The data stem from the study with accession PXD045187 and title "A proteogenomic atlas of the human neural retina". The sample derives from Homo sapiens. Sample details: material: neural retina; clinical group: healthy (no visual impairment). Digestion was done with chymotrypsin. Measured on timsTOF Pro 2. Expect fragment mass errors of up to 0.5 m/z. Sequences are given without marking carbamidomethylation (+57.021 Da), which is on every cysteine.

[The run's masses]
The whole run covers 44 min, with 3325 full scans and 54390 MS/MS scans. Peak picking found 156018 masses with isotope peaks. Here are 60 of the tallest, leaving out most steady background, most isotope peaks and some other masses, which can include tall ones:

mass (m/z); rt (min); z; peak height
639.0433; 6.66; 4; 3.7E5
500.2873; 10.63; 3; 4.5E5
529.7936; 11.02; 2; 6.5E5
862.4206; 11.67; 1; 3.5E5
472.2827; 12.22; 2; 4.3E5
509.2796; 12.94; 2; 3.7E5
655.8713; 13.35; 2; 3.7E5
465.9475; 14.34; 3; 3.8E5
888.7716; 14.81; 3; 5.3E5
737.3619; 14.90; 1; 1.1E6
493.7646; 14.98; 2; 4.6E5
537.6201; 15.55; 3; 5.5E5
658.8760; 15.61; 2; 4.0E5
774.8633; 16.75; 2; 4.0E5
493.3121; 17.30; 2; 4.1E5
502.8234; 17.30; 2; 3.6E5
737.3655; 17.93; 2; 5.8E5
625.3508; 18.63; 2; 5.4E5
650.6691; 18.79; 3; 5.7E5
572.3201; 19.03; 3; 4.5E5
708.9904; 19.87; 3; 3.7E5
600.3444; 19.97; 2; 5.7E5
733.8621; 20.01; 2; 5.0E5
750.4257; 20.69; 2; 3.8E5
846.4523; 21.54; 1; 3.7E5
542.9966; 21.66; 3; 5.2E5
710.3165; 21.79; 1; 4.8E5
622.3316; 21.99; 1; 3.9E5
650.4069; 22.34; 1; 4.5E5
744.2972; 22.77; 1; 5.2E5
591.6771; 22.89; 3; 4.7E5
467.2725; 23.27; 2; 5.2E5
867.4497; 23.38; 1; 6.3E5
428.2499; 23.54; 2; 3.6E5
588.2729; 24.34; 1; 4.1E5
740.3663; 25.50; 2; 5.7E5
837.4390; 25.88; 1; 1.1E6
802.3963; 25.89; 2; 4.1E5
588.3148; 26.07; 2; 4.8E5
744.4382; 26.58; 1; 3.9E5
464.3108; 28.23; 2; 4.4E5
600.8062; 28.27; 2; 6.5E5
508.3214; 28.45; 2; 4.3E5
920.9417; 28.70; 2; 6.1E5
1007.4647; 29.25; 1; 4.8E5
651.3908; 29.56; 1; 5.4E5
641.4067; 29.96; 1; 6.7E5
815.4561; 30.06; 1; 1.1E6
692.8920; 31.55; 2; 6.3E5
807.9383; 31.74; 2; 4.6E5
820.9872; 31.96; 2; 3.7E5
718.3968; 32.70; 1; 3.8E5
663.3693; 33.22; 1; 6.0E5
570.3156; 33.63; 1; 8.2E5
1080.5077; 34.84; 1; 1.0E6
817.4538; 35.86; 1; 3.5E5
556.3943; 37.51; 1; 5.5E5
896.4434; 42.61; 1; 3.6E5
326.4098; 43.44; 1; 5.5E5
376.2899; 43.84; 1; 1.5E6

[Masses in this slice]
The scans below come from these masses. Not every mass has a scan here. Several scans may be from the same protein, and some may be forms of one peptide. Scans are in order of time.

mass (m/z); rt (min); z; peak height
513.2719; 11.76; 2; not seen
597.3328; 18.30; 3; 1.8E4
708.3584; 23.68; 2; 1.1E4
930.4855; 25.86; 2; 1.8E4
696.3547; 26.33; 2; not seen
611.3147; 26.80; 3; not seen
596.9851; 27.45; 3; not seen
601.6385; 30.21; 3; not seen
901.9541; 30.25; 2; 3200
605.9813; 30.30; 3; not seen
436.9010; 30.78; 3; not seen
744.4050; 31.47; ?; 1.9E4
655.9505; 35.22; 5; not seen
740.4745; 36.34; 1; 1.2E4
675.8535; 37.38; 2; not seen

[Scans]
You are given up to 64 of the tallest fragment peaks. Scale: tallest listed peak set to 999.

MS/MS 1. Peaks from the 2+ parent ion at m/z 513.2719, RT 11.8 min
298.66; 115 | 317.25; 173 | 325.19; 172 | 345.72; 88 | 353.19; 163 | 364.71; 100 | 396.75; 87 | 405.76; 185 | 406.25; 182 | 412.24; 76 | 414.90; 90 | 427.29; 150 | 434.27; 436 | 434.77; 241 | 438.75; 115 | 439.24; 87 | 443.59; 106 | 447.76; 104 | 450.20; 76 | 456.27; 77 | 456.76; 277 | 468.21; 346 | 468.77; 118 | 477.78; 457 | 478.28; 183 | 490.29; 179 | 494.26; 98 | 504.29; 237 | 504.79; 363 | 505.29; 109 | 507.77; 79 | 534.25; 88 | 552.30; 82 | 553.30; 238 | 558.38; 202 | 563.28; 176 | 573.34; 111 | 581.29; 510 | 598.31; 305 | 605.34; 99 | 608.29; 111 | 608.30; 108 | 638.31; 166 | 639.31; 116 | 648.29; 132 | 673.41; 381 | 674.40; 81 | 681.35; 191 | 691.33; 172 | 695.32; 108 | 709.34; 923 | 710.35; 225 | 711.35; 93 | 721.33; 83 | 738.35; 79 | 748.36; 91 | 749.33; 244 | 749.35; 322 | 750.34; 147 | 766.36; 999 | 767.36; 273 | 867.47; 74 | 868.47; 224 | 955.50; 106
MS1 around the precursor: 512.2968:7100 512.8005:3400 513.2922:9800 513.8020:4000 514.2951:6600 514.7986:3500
Top candidate: ASGHDLQGKL
Certainty: 99%
From: NADH dehydrogenase [ubiquinone] 1 alpha subcomplex subunit 7 (NDUFA7, O95182)
Peak assignments: 317.25 -> y3, 325.19 -> a4, 353.19 -> b4, 405.76 -> y7^2, 427.29 -> y4-H2O, 434.27 -> y8^2, 450.20 -> b5-H2O, 468.21 -> b5, 477.78 -> y9^2, 504.29 -> precursor-H2O^2, 558.38 -> y5, 563.28 -> b6-H2O, 581.29 -> b6, 673.41 -> y6, 674.40 -> y6 iso1, 691.33 -> b7-H2O, 709.34 -> b7, 710.35 -> b7 iso1, 738.35 -> a8, 748.36 -> b8-H2O, 749.35 -> b8-NH3, 750.34 -> b8-NH3 iso1, 766.36 -> b8, 767.36 -> b8 iso1, 867.47 -> y8

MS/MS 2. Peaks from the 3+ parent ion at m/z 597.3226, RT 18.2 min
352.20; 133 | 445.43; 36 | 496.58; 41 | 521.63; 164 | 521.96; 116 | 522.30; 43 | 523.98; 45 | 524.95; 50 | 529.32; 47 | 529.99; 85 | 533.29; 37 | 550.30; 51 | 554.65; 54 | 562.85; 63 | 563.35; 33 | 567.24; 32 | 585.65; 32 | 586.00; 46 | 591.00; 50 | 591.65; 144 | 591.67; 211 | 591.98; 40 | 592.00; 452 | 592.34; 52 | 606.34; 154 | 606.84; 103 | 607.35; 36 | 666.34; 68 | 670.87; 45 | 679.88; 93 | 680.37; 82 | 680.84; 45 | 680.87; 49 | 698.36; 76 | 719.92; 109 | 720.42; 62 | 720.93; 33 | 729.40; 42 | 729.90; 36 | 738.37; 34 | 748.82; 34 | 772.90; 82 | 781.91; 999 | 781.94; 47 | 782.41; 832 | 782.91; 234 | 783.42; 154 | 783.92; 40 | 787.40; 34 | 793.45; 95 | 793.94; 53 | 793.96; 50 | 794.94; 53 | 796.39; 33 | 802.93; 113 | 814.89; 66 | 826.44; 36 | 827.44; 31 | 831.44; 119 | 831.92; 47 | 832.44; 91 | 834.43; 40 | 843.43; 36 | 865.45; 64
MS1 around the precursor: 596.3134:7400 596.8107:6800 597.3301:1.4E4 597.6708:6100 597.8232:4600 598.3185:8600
Top candidate: KVPSREIDKAEGKFW
Certainty: 90%
From: Splicing factor 3A subunit 2 (SF3A2, Q15428)
Peak assignments: 352.20 -> y2, 521.96 -> y13^3, 591.67 -> precursor-H2O^3, 666.34 -> y5, 680.37 -> b6-NH3, 719.92 -> b13^2, 781.91 -> y13^2, 793.45 -> b14^2, 831.44 -> y14^2, 865.45 -> y7

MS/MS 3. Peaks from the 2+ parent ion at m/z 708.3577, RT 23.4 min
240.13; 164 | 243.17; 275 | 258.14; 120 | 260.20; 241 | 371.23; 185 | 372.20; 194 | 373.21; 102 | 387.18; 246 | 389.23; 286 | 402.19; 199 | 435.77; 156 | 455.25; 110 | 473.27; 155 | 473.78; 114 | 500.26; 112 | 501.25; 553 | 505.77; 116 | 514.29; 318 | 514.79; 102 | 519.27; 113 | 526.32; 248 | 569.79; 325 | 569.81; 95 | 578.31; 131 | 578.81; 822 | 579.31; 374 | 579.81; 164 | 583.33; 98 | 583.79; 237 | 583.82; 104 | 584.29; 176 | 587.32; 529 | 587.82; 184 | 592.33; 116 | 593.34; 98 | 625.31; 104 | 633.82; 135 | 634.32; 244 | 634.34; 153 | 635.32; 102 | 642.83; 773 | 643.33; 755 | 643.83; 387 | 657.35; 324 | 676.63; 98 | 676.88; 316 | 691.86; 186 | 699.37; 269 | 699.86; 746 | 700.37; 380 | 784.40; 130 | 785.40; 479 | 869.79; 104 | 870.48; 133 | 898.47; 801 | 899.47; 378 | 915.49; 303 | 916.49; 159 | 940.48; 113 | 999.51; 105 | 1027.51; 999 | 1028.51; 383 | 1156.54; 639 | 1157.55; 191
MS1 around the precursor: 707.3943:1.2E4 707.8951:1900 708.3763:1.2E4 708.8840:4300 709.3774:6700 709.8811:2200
Top candidate: SEGQVRQLEEQL
Certainty: 99%
From: Isoform 10 of Tropomyosin alpha-1 chain (TPM1, P09493-10) (or a close relative)
Peak assignments: 243.17 -> y2-NH3, 260.20 -> y2, 371.23 -> y3-H2O, 372.20 -> y3-NH3, 389.23 -> y3, 402.19 -> b4, 473.27 -> a5, 500.26 -> y4-H2O, 501.25 -> b5, 514.29 -> b9^2, 578.81 -> b10^2, 642.83 -> b11^2, 657.35 -> b6, 699.37 -> precursor-H2O^2, 785.40 -> b7, 870.48 -> a8, 898.47 -> b8, 899.47 -> b8 iso1, 915.49 -> y7, 916.49 -> y7 iso1, 999.51 -> a9, 1027.51 -> b9, 1028.51 -> b9 iso1, 1156.54 -> b10, 1157.55 -> b10 iso1

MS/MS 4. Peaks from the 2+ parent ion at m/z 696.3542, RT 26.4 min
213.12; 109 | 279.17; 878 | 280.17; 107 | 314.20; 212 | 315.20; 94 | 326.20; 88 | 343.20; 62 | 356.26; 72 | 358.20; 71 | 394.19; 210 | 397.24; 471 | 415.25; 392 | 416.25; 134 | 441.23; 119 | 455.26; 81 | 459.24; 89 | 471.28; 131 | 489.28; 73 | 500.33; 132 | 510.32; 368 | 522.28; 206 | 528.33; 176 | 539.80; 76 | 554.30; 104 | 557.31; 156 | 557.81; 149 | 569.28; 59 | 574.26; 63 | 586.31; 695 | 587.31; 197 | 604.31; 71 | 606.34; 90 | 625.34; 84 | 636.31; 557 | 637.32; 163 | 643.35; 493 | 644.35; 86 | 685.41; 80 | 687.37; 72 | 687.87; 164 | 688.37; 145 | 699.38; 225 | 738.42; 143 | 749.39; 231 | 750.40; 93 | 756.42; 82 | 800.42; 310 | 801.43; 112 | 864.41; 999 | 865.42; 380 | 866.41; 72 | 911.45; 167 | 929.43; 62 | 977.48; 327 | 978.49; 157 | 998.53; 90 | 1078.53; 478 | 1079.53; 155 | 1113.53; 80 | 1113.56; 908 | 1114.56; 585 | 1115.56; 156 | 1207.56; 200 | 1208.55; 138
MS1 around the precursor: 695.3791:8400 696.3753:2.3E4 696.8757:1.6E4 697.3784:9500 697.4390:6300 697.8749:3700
Top candidate: ALETIDINKDPY
Certainty: 99%
From: Splicing factor 3A subunit 2 (SF3A2, Q15428)
Peak assignments: 279.17 -> y2, 314.20 -> b3, 394.19 -> y3, 397.24 -> b4-H2O, 415.25 -> b4, 416.25 -> b4 iso1, 489.28 -> y8^2, 500.33 -> a5, 510.32 -> b5-H2O, 522.28 -> y4, 528.33 -> b5, 539.80 -> y9^2, 557.31 -> b10^2, 604.31 -> y10^2, 625.34 -> b6-H2O, 636.31 -> y5, 637.32 -> y5 iso1, 643.35 -> b6, 644.35 -> b6 iso1, 687.37 -> precursor-H2O^2, 738.42 -> b7-H2O, 749.39 -> y6, 750.40 -> y6 iso1, 756.42 -> b7, 864.41 -> y7, 865.42 -> y7 iso1, 977.48 -> y8, 978.49 -> y8 iso1, 998.53 -> b9, 1078.53 -> y9, 1079.53 -> y9 iso1, 1113.56 -> b10, 1114.56 -> b10 iso1, 1207.56 -> y10, 1208.55 -> y10 iso1

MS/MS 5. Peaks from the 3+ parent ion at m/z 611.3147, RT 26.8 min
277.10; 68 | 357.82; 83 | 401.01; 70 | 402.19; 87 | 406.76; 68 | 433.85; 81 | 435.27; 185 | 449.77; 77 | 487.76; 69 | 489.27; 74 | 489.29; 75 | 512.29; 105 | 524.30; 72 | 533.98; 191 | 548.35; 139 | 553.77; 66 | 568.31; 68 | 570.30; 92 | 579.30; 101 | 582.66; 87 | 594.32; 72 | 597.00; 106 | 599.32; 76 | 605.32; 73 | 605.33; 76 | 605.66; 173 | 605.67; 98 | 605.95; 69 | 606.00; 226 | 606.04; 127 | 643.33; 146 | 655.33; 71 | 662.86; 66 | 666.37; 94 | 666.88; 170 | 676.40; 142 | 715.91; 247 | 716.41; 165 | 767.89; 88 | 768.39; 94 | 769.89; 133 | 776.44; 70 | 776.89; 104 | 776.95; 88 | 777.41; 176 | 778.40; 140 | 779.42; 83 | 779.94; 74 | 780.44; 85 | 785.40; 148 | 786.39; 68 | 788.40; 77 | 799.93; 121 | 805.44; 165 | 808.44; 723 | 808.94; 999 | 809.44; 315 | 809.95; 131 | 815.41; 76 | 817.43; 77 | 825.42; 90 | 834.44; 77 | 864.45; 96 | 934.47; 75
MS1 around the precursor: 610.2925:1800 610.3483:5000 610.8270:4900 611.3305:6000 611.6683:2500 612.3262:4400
Against scan 3, the neutral mass is about 416.22 Da heavier. Recurring here: scan 3's b4 and b7. Shifted by that mass: that scan's y2 to 676.40 (y5 here), y3 to 805.44 (y6 here).
Top candidate: SEGQVRQLEEQLRIM[Oxidation]
Certainty: 99%
From: Isoform 10 of Tropomyosin alpha-1 chain (TPM1, P09493-10) (or a close relative)
Peak assignments: 402.19 -> b4, 435.27 -> y3, 449.77 -> b8^2, 524.30 -> y8^2, 548.35 -> y4, 582.66 -> y14^3, 605.66 -> precursor-H2O^3, 666.37 -> y10^2, 676.40 -> y5, 715.91 -> y11^2, 768.39 -> b13-H2O^2 or b7-NH3, 777.41 -> b13^2, 779.94 -> y12^2, 785.40 -> b7, 786.39 -> b7 iso1, 788.40 -> y6-NH3, 805.44 -> y6, 808.44 -> y13^2, 934.47 -> y7

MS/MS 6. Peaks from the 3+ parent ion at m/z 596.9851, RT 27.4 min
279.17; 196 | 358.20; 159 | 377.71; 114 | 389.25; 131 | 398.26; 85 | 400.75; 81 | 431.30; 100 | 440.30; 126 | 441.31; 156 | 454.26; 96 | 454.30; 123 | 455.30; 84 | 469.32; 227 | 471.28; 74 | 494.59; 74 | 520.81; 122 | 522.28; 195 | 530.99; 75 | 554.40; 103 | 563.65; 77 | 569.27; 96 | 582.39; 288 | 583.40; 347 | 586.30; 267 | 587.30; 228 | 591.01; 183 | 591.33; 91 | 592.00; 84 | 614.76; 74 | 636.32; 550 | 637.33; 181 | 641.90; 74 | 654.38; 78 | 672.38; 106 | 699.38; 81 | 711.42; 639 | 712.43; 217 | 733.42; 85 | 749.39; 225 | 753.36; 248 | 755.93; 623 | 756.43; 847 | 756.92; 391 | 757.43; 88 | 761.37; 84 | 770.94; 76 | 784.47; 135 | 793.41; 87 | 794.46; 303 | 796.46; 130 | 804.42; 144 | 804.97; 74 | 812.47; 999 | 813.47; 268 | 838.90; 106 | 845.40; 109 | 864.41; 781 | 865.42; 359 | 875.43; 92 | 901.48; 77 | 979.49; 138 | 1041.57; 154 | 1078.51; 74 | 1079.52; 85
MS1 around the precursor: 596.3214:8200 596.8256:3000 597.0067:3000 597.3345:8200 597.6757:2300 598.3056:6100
Compared with scan 4, this peptide measures about 397.24 Da heavier. Shared peaks include scan 4's y2, y4, y5, y6, y7 and y9. Moved by the same mass, divided by the ion's charge: that scan's b3 to 711.42 (b6 here), b4 to 812.47 (b7 here), b10^2 to 755.93 (b13^2 here).
Top candidate: RQLALETIDINKDPY
Certainty: 99%
From: Splicing factor 3A subunit 2 (SF3A2, Q15428)
Peak assignments: 279.17 -> y2, 398.26 -> b3, 441.31 -> a4, 454.30 -> b8-H2O^2, 469.32 -> b4, 520.81 -> b9^2, 522.28 -> y4, 554.40 -> a5, 582.39 -> b5, 591.01 -> precursor-H2O^3, 636.32 -> y5, 637.33 -> y5 iso1, 711.42 -> b6, 712.43 -> b6 iso1, 749.39 -> y6, 755.93 -> b13^2, 794.46 -> b7-H2O, 804.42 -> b14^2, 812.47 -> b7, 813.47 -> b7 iso1, 864.41 -> y7, 865.42 -> y7 iso1, 1078.51 -> y9

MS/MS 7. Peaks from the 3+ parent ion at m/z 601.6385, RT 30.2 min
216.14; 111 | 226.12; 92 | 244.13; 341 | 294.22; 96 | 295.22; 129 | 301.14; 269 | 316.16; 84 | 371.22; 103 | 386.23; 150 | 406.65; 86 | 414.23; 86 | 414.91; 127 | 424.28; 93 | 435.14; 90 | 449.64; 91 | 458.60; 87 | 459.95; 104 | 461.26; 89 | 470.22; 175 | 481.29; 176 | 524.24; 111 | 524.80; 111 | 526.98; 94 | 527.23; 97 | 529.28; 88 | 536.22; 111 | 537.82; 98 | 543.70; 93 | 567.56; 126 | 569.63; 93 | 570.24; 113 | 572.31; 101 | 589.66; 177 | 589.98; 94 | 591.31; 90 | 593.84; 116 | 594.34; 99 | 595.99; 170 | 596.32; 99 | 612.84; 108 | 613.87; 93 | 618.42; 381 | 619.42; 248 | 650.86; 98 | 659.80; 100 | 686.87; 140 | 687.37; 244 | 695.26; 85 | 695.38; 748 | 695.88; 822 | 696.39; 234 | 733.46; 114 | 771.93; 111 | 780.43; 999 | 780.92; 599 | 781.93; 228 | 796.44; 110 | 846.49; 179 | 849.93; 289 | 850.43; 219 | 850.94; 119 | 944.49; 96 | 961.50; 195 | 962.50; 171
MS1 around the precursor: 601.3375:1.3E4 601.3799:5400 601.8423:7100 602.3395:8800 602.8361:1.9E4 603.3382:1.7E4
Top candidate: NEGLWEIDNNPKVKF
Certainty: 99%
From: PC4 and SFRS1-interacting protein (PSIP1, O75475)
Peak assignments: 216.14 -> a2, 226.12 -> b2-H2O, 244.13 -> b2, 294.22 -> y2, 301.14 -> b3, 386.23 -> a4, 414.23 -> b4, 481.29 -> y8^2, 536.22 -> b9^2, 537.82 -> y9^2, 572.31 -> a5, 595.99 -> precursor-H2O^3, 618.42 -> y5, 695.38 -> y11^2, 780.43 -> y13^2, 846.49 -> y7, 961.50 -> y8

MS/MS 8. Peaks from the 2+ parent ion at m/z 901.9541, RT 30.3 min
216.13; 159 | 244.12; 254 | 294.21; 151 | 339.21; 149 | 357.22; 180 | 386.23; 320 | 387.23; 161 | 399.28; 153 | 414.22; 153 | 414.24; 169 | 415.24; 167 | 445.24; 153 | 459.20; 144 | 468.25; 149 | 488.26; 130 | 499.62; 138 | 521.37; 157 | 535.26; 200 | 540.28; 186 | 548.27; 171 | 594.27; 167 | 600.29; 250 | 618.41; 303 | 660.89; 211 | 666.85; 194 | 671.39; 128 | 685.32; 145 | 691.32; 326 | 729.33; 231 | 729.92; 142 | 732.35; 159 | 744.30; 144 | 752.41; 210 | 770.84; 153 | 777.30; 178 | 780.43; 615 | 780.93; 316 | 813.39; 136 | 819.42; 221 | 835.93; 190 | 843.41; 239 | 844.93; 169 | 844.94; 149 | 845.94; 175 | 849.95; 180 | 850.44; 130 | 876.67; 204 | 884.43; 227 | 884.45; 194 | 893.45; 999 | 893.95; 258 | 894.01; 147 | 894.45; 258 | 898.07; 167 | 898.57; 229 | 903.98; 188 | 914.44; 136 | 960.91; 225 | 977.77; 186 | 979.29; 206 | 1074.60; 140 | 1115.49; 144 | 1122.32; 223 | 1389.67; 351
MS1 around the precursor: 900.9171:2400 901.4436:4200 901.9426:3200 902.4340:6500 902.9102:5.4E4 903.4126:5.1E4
Same neutral mass as scan 7, in a different charge state and at about the same time. Shared peaks include scan 7's b2, b4, y2, y5 and y13^2.
Top candidate: NEGLWEIDNNPKVKF
Certainty: 99%
From: PC4 and SFRS1-interacting protein (PSIP1, O75475)
Peak assignments: 216.13 -> a2, 244.12 -> b2, 294.21 -> y2, 386.23 -> a4, 414.24 -> b4, 521.37 -> y4, 600.29 -> b5, 618.41 -> y5, 729.33 -> b6, 732.35 -> y6, 780.43 -> y13^2, 844.93 -> y14^2, 893.45 -> precursor-H2O^2, 1074.60 -> y9, 1389.67 -> y11

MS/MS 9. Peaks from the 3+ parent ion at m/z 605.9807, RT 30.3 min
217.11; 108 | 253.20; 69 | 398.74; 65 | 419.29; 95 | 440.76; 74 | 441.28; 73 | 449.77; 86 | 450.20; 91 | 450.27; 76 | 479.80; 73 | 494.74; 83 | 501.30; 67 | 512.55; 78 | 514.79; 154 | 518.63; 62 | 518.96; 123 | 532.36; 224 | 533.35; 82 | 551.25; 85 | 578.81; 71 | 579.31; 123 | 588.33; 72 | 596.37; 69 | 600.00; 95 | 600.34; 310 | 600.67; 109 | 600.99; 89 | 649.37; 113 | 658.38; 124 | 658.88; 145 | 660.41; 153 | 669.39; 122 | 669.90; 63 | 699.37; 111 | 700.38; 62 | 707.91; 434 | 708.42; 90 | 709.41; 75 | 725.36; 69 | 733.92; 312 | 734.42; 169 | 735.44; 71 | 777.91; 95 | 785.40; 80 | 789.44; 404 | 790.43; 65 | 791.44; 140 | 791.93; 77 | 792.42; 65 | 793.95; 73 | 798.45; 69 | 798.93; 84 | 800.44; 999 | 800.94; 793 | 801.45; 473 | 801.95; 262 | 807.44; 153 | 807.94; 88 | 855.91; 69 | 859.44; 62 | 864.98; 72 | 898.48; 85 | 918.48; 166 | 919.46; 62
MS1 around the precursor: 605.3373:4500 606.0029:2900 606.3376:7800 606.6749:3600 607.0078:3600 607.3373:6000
Compared with scan 5, the neutral mass is about 16.00 Da lighter. Recurring here: that scan's b7 and b8^2. Moved by the same mass: that scan's y3 to 419.29, y4 to 532.36, y5 to 660.41, y6 to 789.44, y7 to 918.48.
Top candidate: SEGQVRQLEEQLRIM
Certainty: 99%
From: Isoform 10 of Tropomyosin alpha-1 chain (TPM1, P09493-10) (or a close relative)
Peak assignments: 217.11 -> b2, 419.29 -> y3, 440.76 -> b8-H2O^2, 449.77 -> b8^2, 501.30 -> b5, 518.96 -> b13^3, 532.36 -> y4, 533.35 -> y4 iso1, 578.81 -> b10^2, 600.34 -> precursor-H2O^3, 649.37 -> y10-H2O^2, 658.38 -> y10^2, 660.41 -> y5, 707.91 -> y11^2, 785.40 -> b7, 789.44 -> y6, 790.43 -> y6 iso1, 791.44 -> y13-H2O^2, 800.44 -> y13^2, 864.98 -> y14^2, 898.48 -> b8, 918.48 -> y7, 919.46 -> y7 iso1

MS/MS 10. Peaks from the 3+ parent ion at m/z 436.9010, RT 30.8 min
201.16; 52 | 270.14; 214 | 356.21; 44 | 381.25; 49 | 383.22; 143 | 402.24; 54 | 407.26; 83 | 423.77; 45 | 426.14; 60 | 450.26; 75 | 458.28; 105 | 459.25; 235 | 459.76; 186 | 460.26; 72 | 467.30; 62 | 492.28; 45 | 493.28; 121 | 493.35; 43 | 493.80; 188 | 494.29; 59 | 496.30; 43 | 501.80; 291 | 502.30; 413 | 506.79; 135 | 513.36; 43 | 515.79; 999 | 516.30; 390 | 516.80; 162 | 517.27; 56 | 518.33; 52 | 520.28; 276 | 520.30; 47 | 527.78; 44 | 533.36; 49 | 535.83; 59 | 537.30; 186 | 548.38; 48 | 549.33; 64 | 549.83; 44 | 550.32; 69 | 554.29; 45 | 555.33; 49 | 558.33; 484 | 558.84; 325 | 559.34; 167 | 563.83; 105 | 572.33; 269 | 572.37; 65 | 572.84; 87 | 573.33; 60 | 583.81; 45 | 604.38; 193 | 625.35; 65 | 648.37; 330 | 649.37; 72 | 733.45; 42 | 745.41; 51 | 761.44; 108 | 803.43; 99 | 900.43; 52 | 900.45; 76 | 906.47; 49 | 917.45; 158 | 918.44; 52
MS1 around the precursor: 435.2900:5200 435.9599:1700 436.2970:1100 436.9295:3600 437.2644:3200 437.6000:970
Top candidate: TRDFKPGDLIF
Certainty: 99%
From: PC4 and SFRS1-interacting protein (PSIP1, O75475)
Peak assignments: 356.21 -> b3-NH3, 459.25 -> b8^2, 492.28 -> a4, 502.30 -> b4-H2O, 506.79 -> b9-H2O^2, 515.79 -> b9^2, 520.28 -> b4, 572.33 -> b10^2, 604.38 -> y10^2, 648.37 -> b5, 649.37 -> b5 iso1, 745.41 -> b6, 900.45 -> b8-NH3, 917.45 -> b8, 918.44 -> b8 iso1

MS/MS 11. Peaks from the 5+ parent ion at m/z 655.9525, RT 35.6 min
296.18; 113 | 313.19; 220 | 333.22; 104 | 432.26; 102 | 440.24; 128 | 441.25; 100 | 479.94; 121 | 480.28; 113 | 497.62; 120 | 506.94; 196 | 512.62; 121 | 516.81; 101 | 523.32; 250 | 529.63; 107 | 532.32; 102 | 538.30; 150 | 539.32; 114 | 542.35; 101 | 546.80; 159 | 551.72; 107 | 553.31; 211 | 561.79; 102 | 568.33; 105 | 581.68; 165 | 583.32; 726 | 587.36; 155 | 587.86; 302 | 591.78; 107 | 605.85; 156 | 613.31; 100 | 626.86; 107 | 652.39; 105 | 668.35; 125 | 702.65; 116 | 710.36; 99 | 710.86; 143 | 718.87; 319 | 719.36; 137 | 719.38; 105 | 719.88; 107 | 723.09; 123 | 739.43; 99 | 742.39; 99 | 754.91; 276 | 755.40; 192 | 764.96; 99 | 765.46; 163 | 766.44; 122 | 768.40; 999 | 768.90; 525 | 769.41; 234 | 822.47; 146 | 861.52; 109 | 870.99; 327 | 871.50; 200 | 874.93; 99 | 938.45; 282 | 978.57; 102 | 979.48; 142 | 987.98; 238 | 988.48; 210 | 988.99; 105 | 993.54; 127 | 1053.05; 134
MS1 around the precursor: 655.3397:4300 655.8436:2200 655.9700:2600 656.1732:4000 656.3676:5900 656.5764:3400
Top candidate: KGYPHWPARVDEVPDGAVKPPTNKLPIFF
Certainty: 99%
From: PC4 and SFRS1-interacting protein (PSIP1, O75475)
Peak assignments: 313.19 -> y2, 523.32 -> y4, 583.32 -> b5, 718.87 -> b12^2, 764.96 -> y14^2, 768.40 -> b13^2, 822.47 -> y15^2, 861.52 -> y7-NH3, 870.99 -> y16^2, 938.45 -> b17^2, 987.98 -> b18^2

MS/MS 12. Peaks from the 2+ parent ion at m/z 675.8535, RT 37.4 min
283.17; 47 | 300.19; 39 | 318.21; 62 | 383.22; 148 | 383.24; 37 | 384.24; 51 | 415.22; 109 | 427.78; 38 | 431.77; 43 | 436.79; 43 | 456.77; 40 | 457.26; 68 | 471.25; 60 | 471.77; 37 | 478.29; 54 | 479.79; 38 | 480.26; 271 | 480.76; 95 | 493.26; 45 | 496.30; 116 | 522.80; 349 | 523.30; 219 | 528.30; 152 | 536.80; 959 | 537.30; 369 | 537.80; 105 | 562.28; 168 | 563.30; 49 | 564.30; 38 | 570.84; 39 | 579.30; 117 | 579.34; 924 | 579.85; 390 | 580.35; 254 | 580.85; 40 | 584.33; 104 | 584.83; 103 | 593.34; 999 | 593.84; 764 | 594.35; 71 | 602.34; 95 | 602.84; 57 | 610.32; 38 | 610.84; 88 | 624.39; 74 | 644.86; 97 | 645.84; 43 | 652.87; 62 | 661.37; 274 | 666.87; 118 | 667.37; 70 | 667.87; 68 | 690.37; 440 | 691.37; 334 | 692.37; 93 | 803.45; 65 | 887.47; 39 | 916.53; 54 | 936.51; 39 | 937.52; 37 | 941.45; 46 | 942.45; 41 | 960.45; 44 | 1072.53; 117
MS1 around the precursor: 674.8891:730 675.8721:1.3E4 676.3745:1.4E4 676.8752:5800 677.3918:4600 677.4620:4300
Relative to scan 10, this peptide measures about 42.01 Da heavier. Shifted by that mass, divided by the ion's charge: that scan's b4 to 562.28, b5 to 690.37, b8^2 to 480.26, b9^2 to 536.80, b10^2 to 593.34.
Top candidate: [Acetyl]-TRDFKPGDLIF
Certainty: 99%
From: PC4 and SFRS1-interacting protein (PSIP1, O75475)
Peak assignments: 283.17 -> b2-NH3, 300.19 -> b2, 415.22 -> b3, 480.26 -> b8^2, 536.80 -> b9^2, 562.28 -> b4, 563.30 -> b4 iso1, 593.34 -> b10^2, 661.37 -> y6, 666.87 -> precursor-H2O^2, 690.37 -> b5, 936.51 -> y8, 941.45 -> b8-H2O, 1072.53 -> b9

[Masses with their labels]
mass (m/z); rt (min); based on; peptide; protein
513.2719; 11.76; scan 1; ASGHDLQGKL; NDUFA7
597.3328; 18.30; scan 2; KVPSREIDKAEGKFW; SF3A2
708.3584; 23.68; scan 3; SEGQVRQLEEQL; TPM1 (or a close relative)
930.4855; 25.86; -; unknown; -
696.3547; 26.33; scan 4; ALETIDINKDPY; SF3A2
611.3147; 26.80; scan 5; SEGQVRQLEEQLRIM[Oxidation]; TPM1 (or a close relative)
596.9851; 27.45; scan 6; RQLALETIDINKDPY; SF3A2
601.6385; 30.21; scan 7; NEGLWEIDNNPKVKF; PSIP1
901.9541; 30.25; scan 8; NEGLWEIDNNPKVKF; PSIP1
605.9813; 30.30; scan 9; SEGQVRQLEEQLRIM; TPM1 (or a close relative)
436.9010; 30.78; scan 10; TRDFKPGDLIF; PSIP1
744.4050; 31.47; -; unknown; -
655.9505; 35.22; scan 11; KGYPHWPARVDEVPDGAVKPPTNKLPIFF; PSIP1
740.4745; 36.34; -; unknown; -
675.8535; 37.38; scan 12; [Acetyl]-TRDFKPGDLIF; PSIP1

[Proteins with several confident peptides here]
- Scans 2, 4 and 6: 3 peptides of Splicing factor 3A subunit 2 (SF3A2, Q15428). These scans cover residues 31-45 and 182-196 of its 464 residues.
- Scans 3, 5 and 9: 2 peptides of Isoform 10 of Tropomyosin alpha-1 chain (TPM1, P09493-10). These scans cover residues 186-200 of its 284 residues. Each could also come from a close relative.
- Scans 7, 8, 10, 11 and 12: 3 peptides of PC4 and SFRS1-interacting protein (PSIP1, O75475). These scans cover residues 2-12, 16-44 and 78-92 of its 530 residues.